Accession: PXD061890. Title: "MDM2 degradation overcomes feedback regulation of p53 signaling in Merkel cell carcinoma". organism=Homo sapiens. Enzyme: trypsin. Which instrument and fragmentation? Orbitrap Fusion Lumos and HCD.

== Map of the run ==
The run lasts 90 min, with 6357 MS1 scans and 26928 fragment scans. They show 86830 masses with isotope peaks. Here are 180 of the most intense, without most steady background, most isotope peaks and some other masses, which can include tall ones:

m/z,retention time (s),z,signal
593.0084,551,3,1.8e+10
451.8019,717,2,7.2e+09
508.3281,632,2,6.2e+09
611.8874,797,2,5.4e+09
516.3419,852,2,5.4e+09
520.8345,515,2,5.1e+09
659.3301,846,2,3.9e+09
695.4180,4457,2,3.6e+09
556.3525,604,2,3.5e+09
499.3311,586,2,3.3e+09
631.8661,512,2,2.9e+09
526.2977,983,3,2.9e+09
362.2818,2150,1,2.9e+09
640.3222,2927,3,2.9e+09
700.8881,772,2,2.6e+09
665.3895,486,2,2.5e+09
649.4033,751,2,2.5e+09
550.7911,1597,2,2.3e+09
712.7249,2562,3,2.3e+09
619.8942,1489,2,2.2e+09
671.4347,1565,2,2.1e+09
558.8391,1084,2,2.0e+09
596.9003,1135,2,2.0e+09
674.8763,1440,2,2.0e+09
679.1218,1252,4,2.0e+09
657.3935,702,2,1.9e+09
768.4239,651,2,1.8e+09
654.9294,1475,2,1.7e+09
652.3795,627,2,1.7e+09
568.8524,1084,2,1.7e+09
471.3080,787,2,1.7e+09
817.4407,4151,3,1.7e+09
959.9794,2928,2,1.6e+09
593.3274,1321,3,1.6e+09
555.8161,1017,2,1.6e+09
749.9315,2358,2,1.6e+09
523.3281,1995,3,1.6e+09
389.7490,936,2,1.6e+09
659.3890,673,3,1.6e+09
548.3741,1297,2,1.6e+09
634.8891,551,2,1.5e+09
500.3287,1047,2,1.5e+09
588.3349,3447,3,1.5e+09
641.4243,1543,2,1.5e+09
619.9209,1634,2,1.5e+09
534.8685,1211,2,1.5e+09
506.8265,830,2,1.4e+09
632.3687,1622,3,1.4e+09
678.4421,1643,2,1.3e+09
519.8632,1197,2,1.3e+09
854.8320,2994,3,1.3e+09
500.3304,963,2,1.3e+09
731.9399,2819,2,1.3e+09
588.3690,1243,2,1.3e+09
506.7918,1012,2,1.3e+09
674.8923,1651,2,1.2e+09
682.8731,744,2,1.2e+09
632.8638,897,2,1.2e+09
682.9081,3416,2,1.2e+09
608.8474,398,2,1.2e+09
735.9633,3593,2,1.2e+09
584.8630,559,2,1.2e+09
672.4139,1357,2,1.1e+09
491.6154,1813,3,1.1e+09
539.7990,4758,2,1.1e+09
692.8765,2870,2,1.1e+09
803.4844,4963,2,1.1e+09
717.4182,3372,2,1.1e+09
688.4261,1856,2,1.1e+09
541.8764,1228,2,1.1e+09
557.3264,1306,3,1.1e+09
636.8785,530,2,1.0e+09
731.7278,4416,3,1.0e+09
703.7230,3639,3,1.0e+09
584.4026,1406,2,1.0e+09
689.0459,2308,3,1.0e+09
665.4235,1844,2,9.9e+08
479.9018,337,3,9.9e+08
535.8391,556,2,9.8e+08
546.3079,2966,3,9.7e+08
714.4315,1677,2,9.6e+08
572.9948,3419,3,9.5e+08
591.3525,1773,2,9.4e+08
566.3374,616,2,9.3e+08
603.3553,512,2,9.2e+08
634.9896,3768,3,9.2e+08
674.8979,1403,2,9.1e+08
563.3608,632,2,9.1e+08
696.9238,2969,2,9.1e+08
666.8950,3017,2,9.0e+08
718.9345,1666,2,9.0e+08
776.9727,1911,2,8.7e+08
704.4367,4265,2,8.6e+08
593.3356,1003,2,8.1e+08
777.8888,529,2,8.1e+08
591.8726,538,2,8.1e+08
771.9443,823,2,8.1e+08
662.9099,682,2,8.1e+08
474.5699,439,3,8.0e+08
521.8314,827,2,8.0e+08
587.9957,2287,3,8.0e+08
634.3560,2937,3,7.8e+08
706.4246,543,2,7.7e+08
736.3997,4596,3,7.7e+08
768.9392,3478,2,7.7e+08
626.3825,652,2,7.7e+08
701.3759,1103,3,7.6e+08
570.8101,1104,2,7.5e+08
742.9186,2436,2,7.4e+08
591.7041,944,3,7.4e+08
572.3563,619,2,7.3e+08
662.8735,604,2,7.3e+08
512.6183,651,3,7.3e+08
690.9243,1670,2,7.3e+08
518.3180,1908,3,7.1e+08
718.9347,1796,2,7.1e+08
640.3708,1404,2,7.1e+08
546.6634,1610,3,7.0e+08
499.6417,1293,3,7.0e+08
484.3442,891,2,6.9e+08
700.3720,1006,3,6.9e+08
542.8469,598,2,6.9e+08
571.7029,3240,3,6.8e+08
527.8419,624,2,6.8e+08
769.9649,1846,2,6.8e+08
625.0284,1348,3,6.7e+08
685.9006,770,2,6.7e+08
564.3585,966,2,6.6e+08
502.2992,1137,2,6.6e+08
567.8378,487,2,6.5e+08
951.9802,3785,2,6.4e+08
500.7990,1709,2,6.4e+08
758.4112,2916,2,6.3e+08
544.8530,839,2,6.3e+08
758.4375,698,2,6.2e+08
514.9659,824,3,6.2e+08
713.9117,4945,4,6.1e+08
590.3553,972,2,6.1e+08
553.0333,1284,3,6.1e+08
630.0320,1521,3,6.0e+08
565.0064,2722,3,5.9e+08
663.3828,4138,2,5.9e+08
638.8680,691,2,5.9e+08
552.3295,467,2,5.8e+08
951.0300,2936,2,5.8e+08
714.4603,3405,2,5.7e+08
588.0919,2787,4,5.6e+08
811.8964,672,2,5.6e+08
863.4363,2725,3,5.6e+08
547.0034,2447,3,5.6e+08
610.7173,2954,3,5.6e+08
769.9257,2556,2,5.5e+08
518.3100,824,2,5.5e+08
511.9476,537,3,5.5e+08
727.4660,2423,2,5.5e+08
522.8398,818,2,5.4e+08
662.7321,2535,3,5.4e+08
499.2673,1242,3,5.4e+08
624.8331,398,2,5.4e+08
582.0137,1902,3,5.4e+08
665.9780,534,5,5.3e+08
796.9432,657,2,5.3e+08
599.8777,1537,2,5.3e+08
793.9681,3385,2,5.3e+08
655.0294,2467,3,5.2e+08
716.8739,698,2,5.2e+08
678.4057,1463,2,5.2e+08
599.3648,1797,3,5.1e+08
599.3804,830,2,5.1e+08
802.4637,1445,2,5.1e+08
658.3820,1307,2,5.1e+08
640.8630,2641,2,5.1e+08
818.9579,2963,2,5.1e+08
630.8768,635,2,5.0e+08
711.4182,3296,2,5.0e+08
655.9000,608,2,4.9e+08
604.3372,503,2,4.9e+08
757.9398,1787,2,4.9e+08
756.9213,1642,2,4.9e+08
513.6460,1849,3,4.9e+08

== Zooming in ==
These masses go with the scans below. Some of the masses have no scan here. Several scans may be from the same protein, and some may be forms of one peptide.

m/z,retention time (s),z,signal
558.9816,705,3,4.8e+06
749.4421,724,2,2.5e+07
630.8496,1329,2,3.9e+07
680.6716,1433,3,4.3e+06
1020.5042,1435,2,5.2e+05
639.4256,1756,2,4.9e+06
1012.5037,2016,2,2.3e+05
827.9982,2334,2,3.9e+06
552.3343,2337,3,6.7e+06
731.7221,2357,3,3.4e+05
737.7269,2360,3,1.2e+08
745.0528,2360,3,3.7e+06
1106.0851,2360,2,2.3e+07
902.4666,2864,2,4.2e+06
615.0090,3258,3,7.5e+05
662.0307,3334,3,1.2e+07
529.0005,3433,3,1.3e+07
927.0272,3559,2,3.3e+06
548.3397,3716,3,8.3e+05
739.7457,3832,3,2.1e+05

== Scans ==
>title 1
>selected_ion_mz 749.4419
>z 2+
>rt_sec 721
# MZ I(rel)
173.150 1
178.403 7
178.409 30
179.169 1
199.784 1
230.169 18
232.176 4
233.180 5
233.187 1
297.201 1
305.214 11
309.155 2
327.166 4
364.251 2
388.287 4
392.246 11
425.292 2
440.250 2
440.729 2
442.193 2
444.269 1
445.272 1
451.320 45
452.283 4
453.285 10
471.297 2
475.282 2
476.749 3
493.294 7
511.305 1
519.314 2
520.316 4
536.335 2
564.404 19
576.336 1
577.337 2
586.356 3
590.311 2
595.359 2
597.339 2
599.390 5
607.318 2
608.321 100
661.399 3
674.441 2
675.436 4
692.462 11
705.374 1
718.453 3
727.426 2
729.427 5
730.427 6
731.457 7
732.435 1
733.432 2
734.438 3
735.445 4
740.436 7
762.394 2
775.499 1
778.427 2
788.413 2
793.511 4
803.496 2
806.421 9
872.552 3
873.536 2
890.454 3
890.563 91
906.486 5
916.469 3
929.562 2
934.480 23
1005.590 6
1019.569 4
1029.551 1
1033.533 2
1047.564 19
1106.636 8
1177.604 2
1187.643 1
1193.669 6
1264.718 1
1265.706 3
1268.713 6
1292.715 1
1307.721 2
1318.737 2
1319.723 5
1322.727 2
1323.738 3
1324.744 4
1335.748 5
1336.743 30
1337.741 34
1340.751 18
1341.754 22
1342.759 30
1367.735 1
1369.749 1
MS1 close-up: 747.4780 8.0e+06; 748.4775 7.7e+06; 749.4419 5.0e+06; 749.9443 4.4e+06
Potential peptides:
  (tmtpro)-STDPTQIK(tmtpro) (prob. 0.99)
Source protein: AP-3 complex subunit beta-2 (AP3B2, Q13367)
Labelled peaks: 451.32 is y1; 564.40 is y2; 692.46 is y3; 793.51 is y4; 890.56 is y5; 1005.59 is y6; 1106.64 is y7; 392.25 is b1; 493.29 is b2; 608.32 is b3; 705.37 is b4; 806.42 is b5; 934.48 is b6; 1047.56 is b7; 675.44 is y3-17; 775.50 is y4-18; 872.55 is y5-18; 873.54 is y5-17; 475.28 is b2-18; 590.31 is b3-18; 788.41 is b5-18; 916.47 is b6-18; 1029.55 is b7-18; 364.25 is a1; 778.43 is a5; 906.49 is a6; 1019.57 is a7; 740.44 is prec-18^2; 309.16 is internal PTQ-18; 327.17 is internal PTQ; 440.25 is internal PTQI; 442.19 is internal DPTQ; 305.21 is whole tag

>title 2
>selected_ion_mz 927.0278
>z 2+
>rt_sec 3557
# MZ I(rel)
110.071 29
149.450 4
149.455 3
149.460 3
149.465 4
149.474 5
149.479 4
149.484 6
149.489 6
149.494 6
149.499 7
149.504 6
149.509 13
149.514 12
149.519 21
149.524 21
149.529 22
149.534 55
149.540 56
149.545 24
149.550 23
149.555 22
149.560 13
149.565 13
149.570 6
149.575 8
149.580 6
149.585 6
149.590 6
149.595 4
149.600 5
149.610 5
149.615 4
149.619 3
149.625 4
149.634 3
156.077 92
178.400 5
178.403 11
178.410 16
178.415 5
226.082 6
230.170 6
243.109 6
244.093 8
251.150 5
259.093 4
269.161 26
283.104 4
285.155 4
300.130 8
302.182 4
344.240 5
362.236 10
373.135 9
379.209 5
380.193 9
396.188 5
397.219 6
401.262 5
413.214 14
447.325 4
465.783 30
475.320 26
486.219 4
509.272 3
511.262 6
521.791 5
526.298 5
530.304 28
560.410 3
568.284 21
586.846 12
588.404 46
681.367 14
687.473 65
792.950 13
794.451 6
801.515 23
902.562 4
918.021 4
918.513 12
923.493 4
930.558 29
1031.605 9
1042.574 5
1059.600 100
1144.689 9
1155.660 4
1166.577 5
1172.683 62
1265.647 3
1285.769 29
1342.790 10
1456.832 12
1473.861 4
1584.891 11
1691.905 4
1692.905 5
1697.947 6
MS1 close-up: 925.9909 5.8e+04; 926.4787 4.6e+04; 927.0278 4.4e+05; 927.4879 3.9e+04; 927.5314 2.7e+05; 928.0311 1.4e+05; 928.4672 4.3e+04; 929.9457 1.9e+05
Potential peptides:
  (tmtpro)-GLLVNEEILGNQIH (prob. 0.99)
Source protein: Translation initiation factor eIF2B subunit epsilon (EIF2B5, Q13144)
Labelled peaks: 156.08 is y1; 269.16 is y2; 397.22 is y3; 511.26 is y4; 568.28 is y5; 681.37 is y6; 794.45 is y7; 923.49 is y8; 1166.58 is y10; 1265.65 is y11; 362.24 is b1; 475.32 is b2; 588.40 is b3; 687.47 is b4; 801.52 is b5; 930.56 is b6; 1059.60 is b7; 1172.68 is b8; 1285.77 is b9; 1342.79 is b10; 1456.83 is b11; 1584.89 is b12; 251.15 is y2-18; 379.21 is y3-18; 380.19 is y3-17; 1042.57 is b7-17; 1155.66 is b8-17; 447.33 is a2; 560.41 is a3; 902.56 is a6; 1031.61 is a7; 1144.69 is a8; 918.02 is prec-18^2; 918.51 is prec-17^2; 226.08 is internal NE-18; 243.11 is internal NQ; 244.09 is internal NE; 259.09 is internal EE; 285.16 is internal LGN; 300.13 is internal GNQ; 373.14 is internal NEE; 413.21 is internal LGNQ; 486.22 is internal NEEI; 110.07 is imm. H

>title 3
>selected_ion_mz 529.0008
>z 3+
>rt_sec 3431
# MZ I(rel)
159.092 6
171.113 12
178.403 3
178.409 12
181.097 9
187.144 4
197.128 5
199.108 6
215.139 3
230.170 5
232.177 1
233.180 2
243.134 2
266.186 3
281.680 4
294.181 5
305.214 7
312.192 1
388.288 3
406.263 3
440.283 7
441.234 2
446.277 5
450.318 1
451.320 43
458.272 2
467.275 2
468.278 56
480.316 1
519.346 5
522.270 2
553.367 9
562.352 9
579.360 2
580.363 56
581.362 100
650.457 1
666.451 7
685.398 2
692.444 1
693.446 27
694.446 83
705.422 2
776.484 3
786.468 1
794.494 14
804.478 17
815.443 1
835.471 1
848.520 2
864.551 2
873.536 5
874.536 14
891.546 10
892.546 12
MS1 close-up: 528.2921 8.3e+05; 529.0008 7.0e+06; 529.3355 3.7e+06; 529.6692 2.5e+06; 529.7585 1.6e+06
Potential peptides:
  (tmtpro)-YILPTLEK(tmtpro) (prob. 0.99)
Source protein: Caspase activity and apoptosis inhibitor 1 (CAAP1, Q9H8G2)
Labelled peaks: 451.32 is y1; 580.36 is y2; 693.45 is y3; 794.49 is y4; 891.55 is y5; 446.28 is y5^2; 468.28 is b1; 581.36 is b2; 694.45 is b3; 892.55 is b5; 562.35 is y2-18; 281.68 is y2-18^2; 776.48 is y4-18; 873.54 is y5-18; 874.54 is b5-18; 440.28 is a1; 553.37 is a2; 666.45 is a3; 864.55 is a5; 171.11 is internal PT-28; 181.10 is internal PT-18; 187.14 is internal TL-28; 197.13 is internal TL-18; 199.11 is internal PT; 215.14 is internal TL; 243.13 is internal LE; 294.18 is internal LPT-18; 312.19 is internal LPT; 441.23 is internal PTLE; 305.21 is whole tag

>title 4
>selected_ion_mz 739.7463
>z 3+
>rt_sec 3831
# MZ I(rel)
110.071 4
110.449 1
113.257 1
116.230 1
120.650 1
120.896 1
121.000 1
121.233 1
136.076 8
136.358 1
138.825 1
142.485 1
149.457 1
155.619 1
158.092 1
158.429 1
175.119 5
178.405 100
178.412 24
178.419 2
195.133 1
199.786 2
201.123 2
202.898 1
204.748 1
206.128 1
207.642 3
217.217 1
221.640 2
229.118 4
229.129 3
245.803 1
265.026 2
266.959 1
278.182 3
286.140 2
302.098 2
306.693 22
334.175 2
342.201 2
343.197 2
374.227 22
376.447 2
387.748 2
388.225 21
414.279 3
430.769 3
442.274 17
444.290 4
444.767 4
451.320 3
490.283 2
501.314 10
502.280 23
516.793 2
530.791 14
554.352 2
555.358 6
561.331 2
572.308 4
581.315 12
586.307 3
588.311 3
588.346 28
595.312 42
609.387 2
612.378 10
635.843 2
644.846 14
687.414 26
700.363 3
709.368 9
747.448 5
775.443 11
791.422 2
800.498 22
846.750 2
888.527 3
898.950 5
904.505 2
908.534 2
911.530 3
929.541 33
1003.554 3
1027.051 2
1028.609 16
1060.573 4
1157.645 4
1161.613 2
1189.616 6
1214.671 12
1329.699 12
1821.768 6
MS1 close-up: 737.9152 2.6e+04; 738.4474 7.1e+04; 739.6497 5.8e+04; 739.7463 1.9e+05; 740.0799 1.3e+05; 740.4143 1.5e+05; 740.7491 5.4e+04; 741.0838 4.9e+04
Potential peptides:
  (tmtpro)-HLGYLDGEVELVSGVVAR (prob. 0.99)
Source protein: Synaptic vesicle membrane protein VAT-1 homolog (VAT1, Q99536)
Labelled peaks: 175.12 is y1; 444.29 is y4; 501.31 is y5; 588.35 is y6; 687.41 is y7; 800.50 is y8; 929.54 is y9; 1028.61 is y10; 1157.65 is y11; 1214.67 is y12; 1329.70 is y13; 442.27 is b1; 221.64 is b1^2; 555.36 is b2; 278.18 is b2^2; 612.38 is b3; 306.69 is b3^2; 775.44 is b4; 388.23 is b4^2; 888.53 is b5; 444.77 is b5^2; 1003.55 is b6; 502.28 is b6^2; 1060.57 is b7; 530.79 is b7^2; 1189.62 is b8; 595.31 is b8^2; 644.85 is b9^2; 709.37 is b10^2; 158.09 is y1-17; 229.13 is y2-17; 911.53 is y9-18; 586.31 is b8-18^2; 635.84 is b9-18^2; 700.36 is b10-18^2; 414.28 is a1; 747.45 is a4; 201.12 is internal LD-28; 229.12 is internal LD; 286.14 is internal LDG; 302.10 is internal DGE; 334.18 is internal LGY; 342.20 is internal VEL; 343.20 is internal VSGV; 110.07 is imm. H; 136.08 is imm. Y

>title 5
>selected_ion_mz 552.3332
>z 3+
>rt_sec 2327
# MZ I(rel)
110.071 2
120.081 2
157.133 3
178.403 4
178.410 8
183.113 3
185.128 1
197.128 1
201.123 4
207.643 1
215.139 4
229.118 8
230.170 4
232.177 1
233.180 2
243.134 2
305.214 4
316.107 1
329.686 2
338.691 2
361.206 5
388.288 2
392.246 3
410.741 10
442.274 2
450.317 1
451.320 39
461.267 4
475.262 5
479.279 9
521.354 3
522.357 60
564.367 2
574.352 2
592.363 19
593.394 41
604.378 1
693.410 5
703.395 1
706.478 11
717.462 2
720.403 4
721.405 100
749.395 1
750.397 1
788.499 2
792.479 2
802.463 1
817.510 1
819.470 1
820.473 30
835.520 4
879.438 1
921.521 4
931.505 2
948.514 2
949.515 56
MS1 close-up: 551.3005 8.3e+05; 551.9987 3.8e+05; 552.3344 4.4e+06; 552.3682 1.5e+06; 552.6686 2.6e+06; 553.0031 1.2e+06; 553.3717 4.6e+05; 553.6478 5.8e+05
Potential peptides:
  (tmtpro)-SSLEVELAAK(tmtpro) (prob. 0.99)
Source protein: Homeobox protein cut-like 1 (CUX1, P39880)
Labelled peaks: 451.32 is y1; 522.36 is y2; 593.39 is y3; 706.48 is y4; 835.52 is y5; 392.25 is b1; 479.28 is b2; 592.36 is b3; 721.41 is b4; 820.47 is b5; 949.52 is b6; 817.51 is y5-18; 461.27 is b2-18; 574.35 is b3-18; 703.40 is b4-18; 802.46 is b5-18; 931.51 is b6-18; 564.37 is a3; 693.41 is a4; 792.48 is a5; 921.52 is a6; 157.13 is internal LA-28; 183.11 is internal SL-18; 185.13 is internal LA; 201.12 is internal SL; 215.14 is internal LE-28; 229.12 is internal EV; 243.13 is internal LE; 305.21 is whole tag

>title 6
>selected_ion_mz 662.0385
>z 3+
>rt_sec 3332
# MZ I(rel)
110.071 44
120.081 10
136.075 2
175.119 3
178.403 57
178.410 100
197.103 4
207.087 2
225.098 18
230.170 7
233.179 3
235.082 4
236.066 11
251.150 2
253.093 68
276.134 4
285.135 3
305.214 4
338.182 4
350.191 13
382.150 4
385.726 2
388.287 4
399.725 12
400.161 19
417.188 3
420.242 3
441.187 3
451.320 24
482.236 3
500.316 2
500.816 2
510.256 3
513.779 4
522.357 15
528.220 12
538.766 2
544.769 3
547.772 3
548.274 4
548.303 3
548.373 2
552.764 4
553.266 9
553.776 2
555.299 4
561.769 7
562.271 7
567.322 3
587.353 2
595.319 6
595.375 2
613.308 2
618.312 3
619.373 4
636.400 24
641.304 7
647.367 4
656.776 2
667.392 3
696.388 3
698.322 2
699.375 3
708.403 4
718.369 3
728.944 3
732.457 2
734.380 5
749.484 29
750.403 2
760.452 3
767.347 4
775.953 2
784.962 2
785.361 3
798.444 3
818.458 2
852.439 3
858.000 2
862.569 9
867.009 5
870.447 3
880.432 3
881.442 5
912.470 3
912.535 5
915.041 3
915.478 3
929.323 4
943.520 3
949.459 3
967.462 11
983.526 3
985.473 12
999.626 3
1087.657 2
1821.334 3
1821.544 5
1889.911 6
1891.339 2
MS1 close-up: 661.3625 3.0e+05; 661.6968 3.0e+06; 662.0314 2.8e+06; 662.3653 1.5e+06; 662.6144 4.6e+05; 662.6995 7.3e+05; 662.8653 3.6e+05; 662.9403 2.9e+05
Potential peptides:
  DHFQLGSLSHLLNAK(tmtpro) (prob. 0.99)
Source protein: AP-3 complex subunit beta-2 (AP3B2, Q13367)
Labelled peaks: 451.32 is y1; 522.36 is y2; 636.40 is y3; 749.48 is y4; 862.57 is y5; 999.63 is y6; 500.32 is y6^2; 728.94 is y11^2; 253.09 is b2; 400.16 is b3; 528.22 is b4; 641.30 is b5; 698.32 is b6; 785.36 is b7; 985.47 is b9; 561.77 is b10^2; 618.31 is b11^2; 619.37 is y3-17; 732.46 is y4-17; 858.00 is y13-17^2; 235.08 is b2-18; 382.15 is b3-18; 767.35 is b7-18; 880.43 is b8-18; 967.46 is b9-18; 552.76 is b10-18^2; 225.10 is a2; 613.31 is a5; 251.15 is internal HL; 276.13 is internal FQ; 285.14 is internal HF; 338.18 is internal LSH; 110.07 is imm. H; 120.08 is imm. F; 305.21 is whole tag; 500.82 is y6^2 13C; 562.27 is b10^2 13C

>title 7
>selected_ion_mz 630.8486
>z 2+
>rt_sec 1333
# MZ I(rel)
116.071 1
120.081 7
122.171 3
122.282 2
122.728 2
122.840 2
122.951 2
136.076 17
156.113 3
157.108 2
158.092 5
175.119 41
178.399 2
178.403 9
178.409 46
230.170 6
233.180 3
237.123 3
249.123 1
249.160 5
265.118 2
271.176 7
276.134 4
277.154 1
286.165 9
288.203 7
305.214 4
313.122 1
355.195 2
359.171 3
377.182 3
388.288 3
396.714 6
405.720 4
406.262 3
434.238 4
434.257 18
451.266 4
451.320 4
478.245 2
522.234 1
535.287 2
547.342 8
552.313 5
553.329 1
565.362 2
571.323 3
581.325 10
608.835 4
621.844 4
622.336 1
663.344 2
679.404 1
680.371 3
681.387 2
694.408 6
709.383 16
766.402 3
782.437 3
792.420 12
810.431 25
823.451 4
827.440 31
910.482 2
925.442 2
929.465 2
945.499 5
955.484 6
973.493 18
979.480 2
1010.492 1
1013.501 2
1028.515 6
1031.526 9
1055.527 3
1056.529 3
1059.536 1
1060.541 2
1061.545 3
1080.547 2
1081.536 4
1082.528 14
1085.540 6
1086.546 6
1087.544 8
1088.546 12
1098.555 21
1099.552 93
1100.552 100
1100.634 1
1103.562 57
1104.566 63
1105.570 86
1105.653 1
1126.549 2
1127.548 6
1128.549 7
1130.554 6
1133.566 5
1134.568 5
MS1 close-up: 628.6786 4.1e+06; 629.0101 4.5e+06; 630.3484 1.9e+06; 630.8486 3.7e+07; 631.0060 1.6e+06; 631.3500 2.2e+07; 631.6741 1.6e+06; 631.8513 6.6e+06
Potential peptides:
  (tmtpro)-EFQTYIR (prob. 0.99)
Source protein: AP-3 complex subunit beta-2 (AP3B2, Q13367)
Labelled peaks: 175.12 is y1; 288.20 is y2; 451.27 is y3; 552.31 is y4; 680.37 is y5; 827.44 is y6; 434.26 is b1; 581.33 is b2; 709.38 is b3; 810.43 is b4; 973.49 is b5; 157.11 is y1-18; 158.09 is y1-17; 271.18 is y2-17; 434.24 is y3-17; 535.29 is y4-17; 663.34 is y5-17; 792.42 is b4-18; 955.48 is b5-18; 406.26 is a1; 553.33 is a2; 681.39 is a3; 782.44 is a4; 945.50 is a5; 621.84 is prec-18^2; 622.34 is prec-17^2; 359.17 is internal FQT-18; 377.18 is internal FQT; 120.08 is imm. F; 136.08 is imm. Y; 305.21 is whole tag

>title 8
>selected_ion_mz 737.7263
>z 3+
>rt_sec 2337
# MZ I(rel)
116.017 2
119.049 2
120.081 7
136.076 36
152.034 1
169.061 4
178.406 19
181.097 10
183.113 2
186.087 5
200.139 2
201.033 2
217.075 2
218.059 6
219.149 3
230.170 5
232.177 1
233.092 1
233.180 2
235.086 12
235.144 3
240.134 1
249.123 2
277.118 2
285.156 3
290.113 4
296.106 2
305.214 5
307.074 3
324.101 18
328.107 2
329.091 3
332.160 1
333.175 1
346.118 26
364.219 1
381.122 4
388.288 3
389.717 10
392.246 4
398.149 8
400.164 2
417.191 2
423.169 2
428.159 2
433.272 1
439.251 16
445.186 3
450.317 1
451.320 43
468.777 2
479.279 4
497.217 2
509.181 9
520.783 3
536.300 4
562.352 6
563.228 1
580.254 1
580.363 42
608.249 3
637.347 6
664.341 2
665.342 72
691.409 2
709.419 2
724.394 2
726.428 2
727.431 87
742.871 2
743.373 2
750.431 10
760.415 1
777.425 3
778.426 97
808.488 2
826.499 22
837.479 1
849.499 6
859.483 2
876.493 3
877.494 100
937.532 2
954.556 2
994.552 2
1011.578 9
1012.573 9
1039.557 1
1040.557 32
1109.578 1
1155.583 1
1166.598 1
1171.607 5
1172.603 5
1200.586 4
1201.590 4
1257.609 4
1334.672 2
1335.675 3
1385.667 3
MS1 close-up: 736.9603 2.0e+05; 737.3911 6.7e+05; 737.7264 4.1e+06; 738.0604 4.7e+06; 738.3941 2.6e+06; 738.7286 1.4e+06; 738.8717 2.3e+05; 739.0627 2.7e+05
Potential peptides:
  (tmtpro)-SSGEIVYC(cam)GQVFEK(tmtpro) (prob. 0.99)
Source protein: Large ribosomal subunit protein eL20 (RPL18A, Q02543)
Labelled peaks: 451.32 is y1; 580.36 is y2; 727.43 is y3; 364.22 is y3^2; 826.50 is y4; 954.56 is y5; 1011.58 is y6; 1171.61 is y7; 1334.67 is y8; 392.25 is b1; 479.28 is b2; 536.30 is b3; 665.34 is b4; 778.43 is b5; 877.49 is b6; 1040.56 is b7; 1200.59 is b8; 1257.61 is b9; 1385.67 is b10; 562.35 is y2-18; 709.42 is y3-18; 808.49 is y4-18; 937.53 is y5-17; 468.78 is y5-18^2; 994.55 is y6-17; 760.42 is b5-18; 859.48 is b6-18; 637.35 is a4; 750.43 is a5; 849.50 is a6; 186.09 is internal GQ; 218.06 is internal C(cam)G; 249.12 is internal FE-28; 277.12 is internal FE; 285.16 is internal GQV; 296.11 is internal YC(cam)-28; 324.10 is internal YC(cam); 346.12 is internal C(cam)GQ; 381.12 is internal YC(cam)G; 423.17 is internal VYC(cam); 445.19 is internal C(cam)GQV; 509.18 is internal YC(cam)GQ; 120.08 is imm. F; 136.08 is imm. Y; 305.21 is whole tag; 1012.57 is y6 13C; 1172.60 is y7 13C; 1201.59 is b8 13C; 1335.68 is y8 13C

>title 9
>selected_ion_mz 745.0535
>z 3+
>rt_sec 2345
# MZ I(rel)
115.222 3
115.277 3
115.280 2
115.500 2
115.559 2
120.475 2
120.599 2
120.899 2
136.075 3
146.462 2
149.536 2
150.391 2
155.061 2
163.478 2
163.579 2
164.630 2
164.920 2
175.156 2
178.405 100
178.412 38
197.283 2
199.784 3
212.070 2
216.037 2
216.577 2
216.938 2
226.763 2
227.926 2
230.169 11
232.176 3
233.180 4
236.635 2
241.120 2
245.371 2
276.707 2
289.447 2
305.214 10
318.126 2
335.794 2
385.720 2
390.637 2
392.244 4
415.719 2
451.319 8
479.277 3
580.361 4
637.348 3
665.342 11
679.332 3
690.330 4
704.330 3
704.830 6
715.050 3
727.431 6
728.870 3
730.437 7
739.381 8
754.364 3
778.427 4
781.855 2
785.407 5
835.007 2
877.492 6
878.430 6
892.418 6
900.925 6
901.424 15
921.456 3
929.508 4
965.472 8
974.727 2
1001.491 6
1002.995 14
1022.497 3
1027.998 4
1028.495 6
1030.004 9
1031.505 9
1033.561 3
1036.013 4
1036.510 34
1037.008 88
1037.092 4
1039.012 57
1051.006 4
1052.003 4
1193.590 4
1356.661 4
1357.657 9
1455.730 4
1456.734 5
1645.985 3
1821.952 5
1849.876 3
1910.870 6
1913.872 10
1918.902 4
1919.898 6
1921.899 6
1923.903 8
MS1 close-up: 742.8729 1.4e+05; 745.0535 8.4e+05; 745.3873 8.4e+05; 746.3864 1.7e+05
Potential peptides: not identified

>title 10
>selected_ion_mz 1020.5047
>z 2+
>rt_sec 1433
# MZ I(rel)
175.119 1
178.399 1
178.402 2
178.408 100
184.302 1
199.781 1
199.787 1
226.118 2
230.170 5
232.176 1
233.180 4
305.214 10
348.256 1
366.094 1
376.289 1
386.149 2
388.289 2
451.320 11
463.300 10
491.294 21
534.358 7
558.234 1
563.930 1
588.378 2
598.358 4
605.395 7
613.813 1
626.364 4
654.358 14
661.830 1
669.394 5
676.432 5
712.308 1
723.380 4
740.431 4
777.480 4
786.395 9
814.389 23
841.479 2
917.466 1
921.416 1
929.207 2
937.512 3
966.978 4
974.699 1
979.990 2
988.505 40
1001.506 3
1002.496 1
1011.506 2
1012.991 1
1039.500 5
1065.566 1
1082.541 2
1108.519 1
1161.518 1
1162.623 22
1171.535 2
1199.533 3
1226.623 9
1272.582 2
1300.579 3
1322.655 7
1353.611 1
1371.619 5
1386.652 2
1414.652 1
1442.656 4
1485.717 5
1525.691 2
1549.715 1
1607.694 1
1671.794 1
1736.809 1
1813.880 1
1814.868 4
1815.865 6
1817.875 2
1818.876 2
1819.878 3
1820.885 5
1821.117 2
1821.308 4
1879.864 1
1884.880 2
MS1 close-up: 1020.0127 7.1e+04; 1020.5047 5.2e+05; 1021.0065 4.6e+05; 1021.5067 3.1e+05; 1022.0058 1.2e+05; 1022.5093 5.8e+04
Potential peptides:
  (tmtpro)-WYC(cam)PQC(cam)TAAM(ox)K(tmtpro) (prob. 0.99)
Source protein: Inhibitor of growth protein 3 (ING3, Q9NXR8)
Labelled peaks: 451.32 is y1; 598.36 is y2; 669.39 is y3; 740.43 is y4; 841.48 is y5; 1001.51 is y6; 1226.62 is y8; 613.81 is y8^2; 1386.65 is y9; 1549.72 is y10; 491.29 is b1; 654.36 is b2; 814.39 is b3; 1039.50 is b5; 1199.53 is b6; 1300.58 is b7; 1371.62 is b8; 1442.66 is b9; 534.36 is y2-64; 605.40 is y3-64; 676.43 is y4-64; 777.48 is y5-64; 937.51 is y6-64; 1065.57 is y7-64; 1162.62 is y8-64; 1322.66 is y9-64; 1485.72 is y10-64; 1353.61 is b8-18; 1525.69 is b10-64; 463.30 is a1; 626.36 is a2; 786.40 is a3; 1171.54 is a6; 1272.58 is a7; 1414.65 is a9; 988.51 is prec-64^2; 1011.51 is prec-18^2; 386.15 is internal C(cam)PQ; 558.23 is internal PQC(cam)TA; 305.21 is whole tag

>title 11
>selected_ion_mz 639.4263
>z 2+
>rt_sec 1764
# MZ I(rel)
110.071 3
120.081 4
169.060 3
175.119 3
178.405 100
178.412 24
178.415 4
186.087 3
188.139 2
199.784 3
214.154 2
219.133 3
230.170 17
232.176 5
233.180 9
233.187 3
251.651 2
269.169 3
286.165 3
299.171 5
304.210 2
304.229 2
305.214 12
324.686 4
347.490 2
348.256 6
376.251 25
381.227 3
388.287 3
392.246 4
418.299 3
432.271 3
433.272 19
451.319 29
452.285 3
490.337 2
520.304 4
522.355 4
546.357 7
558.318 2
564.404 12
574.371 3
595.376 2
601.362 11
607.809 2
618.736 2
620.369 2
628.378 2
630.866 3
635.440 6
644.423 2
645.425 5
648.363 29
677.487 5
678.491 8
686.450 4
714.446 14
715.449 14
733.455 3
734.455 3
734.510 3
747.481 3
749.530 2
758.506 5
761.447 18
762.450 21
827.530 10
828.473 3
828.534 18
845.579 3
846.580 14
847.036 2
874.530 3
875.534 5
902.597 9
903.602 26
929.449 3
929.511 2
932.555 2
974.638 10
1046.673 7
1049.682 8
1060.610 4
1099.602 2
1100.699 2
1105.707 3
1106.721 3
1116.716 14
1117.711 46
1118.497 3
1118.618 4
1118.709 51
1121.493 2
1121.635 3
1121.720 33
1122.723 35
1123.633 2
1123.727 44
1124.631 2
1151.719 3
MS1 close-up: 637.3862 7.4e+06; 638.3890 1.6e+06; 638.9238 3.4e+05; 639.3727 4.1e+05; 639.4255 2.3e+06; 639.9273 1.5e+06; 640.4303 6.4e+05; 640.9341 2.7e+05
Potential peptides:
  (tmtpro)-AGPALLK(tmtpro) (prob. 0.95)
Source protein: F-box/WD repeat-containing protein 9 (FBXW9, Q5XUX1)
Labelled peaks: 451.32 is y1; 564.40 is y2; 677.49 is y3; 845.58 is y5; 902.60 is y6; 376.25 is b1; 433.27 is b2; 601.36 is b4; 714.45 is b5; 827.53 is b6; 348.26 is a1; 686.45 is a5; 305.21 is whole tag

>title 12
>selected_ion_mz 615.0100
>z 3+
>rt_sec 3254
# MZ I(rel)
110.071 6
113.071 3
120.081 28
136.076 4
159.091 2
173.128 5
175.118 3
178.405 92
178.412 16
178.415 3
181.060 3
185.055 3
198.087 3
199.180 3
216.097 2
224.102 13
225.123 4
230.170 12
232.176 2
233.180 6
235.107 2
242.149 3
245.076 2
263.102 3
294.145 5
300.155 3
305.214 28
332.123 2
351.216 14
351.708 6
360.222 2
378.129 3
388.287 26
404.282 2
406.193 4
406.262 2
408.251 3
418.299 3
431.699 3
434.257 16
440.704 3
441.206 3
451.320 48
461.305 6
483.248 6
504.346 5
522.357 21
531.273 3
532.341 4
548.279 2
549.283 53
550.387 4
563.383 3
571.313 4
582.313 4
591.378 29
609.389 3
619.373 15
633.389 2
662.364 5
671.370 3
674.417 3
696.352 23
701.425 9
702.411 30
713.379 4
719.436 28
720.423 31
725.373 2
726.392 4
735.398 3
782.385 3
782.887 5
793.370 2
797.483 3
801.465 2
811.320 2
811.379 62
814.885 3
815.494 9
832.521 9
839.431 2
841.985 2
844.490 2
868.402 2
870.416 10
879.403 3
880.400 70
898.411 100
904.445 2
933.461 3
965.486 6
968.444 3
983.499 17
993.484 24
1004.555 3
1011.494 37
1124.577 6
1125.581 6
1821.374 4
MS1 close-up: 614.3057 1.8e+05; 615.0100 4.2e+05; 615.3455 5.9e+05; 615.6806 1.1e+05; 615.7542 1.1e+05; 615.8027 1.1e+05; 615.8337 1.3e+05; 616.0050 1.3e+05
Potential peptides:
  (tmtpro)-EDFDSLLQS(-h2o)AK(tmtpro) (prob. 0.90)
Source protein: Amino acid transporter heavy chain SLC3A2 (SLC3A2, P08195)
Labelled peaks: 451.32 is y1; 522.36 is y2; 591.38 is y3; 719.44 is y4; 360.22 is y4^2; 832.52 is y5; 434.26 is b1; 549.28 is b2; 696.35 is b3; 811.38 is b4; 898.41 is b5; 1011.49 is b6; 1124.58 is b7; 504.35 is y2-18; 701.43 is y4-18; 702.41 is y4-17; 351.22 is y4-18^2; 351.71 is y4-17^2; 815.49 is y5-17; 408.25 is y5-17^2; 531.27 is b2-18; 793.37 is b4-18; 880.40 is b5-18; 993.48 is b6-18; 406.26 is a1; 870.42 is a5; 983.50 is a6; 198.09 is internal QS(-h2o); 235.11 is internal DF-28; 242.15 is internal LQ; 263.10 is internal DF; 378.13 is internal DFD; 120.08 is imm. F; 305.21 is whole tag; 1125.58 is b7 13C

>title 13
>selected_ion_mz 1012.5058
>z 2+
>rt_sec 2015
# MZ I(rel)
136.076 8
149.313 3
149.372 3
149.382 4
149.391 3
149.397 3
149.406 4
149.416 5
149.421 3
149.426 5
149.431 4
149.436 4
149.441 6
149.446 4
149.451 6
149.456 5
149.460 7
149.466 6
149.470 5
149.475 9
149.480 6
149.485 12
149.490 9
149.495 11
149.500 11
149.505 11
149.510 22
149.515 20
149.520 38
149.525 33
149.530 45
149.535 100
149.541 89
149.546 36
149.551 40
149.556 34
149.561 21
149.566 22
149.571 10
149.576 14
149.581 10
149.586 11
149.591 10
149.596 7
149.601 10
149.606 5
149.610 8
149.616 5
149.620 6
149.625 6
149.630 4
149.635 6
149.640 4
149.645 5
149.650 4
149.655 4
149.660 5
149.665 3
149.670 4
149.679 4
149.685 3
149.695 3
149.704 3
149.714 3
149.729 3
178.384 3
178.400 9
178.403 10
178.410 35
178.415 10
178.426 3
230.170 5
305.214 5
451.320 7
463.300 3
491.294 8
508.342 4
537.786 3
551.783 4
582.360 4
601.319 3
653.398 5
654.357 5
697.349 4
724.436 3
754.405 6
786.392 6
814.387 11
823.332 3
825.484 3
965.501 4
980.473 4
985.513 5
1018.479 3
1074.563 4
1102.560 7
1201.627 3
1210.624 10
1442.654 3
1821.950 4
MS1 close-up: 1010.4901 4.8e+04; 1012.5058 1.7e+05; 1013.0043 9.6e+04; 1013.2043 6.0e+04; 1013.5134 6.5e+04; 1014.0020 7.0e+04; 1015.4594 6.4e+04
Compared with scan 10, the neutral mass is about 16.00 Da lighter. Shared peaks include that scan's b1, b2, b3, b9 and y1. Shifted by that mass: scan 10's y2 to 582.36, y3 to 653.40, y4 to 724.44, y5 to 825.48, y6 to 985.51.
Potential peptides:
  (tmtpro)-WYC(cam)PQC(cam)TAAMK(tmtpro) (prob. 0.90)
Source protein: Inhibitor of growth protein 3 (ING3, Q9NXR8)
Labelled peaks: 451.32 is y1; 582.36 is y2; 653.40 is y3; 724.44 is y4; 825.48 is y5; 985.51 is y6; 1210.62 is y8; 491.29 is b1; 654.36 is b2; 814.39 is b3; 1442.65 is b9; 463.30 is a1; 786.39 is a3; 136.08 is imm. Y; 305.21 is whole tag

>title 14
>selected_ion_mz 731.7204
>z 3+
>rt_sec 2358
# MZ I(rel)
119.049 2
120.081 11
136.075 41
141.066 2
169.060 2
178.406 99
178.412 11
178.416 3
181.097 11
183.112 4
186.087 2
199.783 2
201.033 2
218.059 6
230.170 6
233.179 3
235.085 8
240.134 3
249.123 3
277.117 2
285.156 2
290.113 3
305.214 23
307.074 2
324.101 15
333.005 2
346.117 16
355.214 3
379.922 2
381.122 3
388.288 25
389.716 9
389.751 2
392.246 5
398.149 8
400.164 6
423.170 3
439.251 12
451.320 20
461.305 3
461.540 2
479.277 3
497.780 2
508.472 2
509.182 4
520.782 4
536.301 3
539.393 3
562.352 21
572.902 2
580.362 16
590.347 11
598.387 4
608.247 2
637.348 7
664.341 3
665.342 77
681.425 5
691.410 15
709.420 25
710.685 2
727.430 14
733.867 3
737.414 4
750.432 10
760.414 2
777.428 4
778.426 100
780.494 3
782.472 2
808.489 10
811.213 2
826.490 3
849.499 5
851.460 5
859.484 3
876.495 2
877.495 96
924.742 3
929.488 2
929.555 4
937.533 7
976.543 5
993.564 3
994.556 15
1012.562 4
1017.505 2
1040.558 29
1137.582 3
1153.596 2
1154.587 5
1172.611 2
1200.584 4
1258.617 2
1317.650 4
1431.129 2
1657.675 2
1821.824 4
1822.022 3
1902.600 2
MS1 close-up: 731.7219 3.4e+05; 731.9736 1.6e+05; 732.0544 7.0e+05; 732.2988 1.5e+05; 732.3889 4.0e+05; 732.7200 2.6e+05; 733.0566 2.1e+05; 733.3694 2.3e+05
Potential peptides: unassigned

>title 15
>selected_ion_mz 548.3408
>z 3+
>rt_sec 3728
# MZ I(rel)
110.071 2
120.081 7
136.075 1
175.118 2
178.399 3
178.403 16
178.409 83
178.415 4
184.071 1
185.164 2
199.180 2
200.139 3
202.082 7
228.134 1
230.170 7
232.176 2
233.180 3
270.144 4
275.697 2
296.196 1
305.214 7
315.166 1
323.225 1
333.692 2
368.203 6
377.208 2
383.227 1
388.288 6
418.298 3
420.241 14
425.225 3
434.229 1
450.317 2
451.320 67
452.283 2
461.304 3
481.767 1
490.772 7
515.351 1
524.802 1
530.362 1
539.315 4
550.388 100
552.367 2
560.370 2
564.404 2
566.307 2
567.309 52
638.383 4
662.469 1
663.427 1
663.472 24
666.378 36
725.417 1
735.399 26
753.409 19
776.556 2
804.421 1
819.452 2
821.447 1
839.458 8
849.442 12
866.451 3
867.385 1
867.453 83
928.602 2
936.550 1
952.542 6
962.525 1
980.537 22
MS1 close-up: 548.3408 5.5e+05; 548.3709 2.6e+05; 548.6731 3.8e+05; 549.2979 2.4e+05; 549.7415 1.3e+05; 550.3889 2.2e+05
Potential peptides:
  (tmtpro)-DFVSNLIVK(tmtpro) (prob. 0.99)
Source protein: Myosin light chain kinase 2, skeletal/cardiac muscle (MYLK2, Q9H1R3)
Labelled peaks: 451.32 is y1; 550.39 is y2; 275.70 is y2^2; 663.47 is y3; 776.56 is y4; 420.24 is b1; 567.31 is b2; 666.38 is b3; 753.41 is b4; 867.45 is b5; 980.54 is b6; 735.40 is b4-18; 849.44 is b5-18; 962.53 is b6-18; 539.32 is a2; 638.38 is a3; 725.42 is a4; 839.46 is a5; 952.54 is a6; 184.07 is internal SN-18; 200.14 is internal NL-28; 202.08 is internal SN; 228.13 is internal NL; 315.17 is internal SNL; 120.08 is imm. F; 305.21 is whole tag

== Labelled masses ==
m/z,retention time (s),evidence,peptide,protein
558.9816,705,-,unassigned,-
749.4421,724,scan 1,(tmtpro)-STDPTQIK(tmtpro),AP3B2
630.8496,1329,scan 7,(tmtpro)-EFQTYIR,AP3B2
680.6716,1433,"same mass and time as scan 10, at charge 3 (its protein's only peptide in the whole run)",(tmtpro)-WYC(cam)PQC(cam)TAAM(ox)K(tmtpro),ING3 (rests on one peptide)
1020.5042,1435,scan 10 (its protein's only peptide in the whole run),(tmtpro)-WYC(cam)PQC(cam)TAAM(ox)K(tmtpro),ING3 (rests on one peptide)
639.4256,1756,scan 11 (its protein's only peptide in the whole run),(tmtpro)-AGPALLK(tmtpro),FBXW9 (rests on one peptide)
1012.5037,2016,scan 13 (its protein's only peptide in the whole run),(tmtpro)-WYC(cam)PQC(cam)TAAMK(tmtpro),ING3 (rests on one peptide)
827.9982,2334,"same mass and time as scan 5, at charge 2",(tmtpro)-SSLEVELAAK(tmtpro),CUX1
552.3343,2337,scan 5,(tmtpro)-SSLEVELAAK(tmtpro),CUX1
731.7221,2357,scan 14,unassigned,-
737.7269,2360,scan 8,(tmtpro)-SSGEIVYC(cam)GQVFEK(tmtpro),RPL18A
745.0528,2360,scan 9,unassigned,-
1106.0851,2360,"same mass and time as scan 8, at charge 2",(tmtpro)-SSGEIVYC(cam)GQVFEK(tmtpro),RPL18A
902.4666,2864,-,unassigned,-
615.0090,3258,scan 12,(tmtpro)-EDFDSLLQS(-h2o)AK(tmtpro),SLC3A2
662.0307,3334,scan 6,DHFQLGSLSHLLNAK(tmtpro),AP3B2
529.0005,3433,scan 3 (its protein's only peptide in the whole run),(tmtpro)-YILPTLEK(tmtpro),CAAP1 (rests on one peptide)
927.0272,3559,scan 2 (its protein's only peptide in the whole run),(tmtpro)-GLLVNEEILGNQIH,EIF2B5 (rests on one peptide)
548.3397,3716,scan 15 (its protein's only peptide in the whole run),(tmtpro)-DFVSNLIVK(tmtpro),MYLK2 (rests on one peptide)
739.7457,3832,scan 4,(tmtpro)-HLGYLDGEVELVSGVVAR,VAT1

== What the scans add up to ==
- Scans 1, 6 and 7: 3 peptides of AP-3 complex subunit beta-2 (AP3B2, Q13367). These scans cover residues 384-391, 413-419 and 620-634 of its 1082 residues.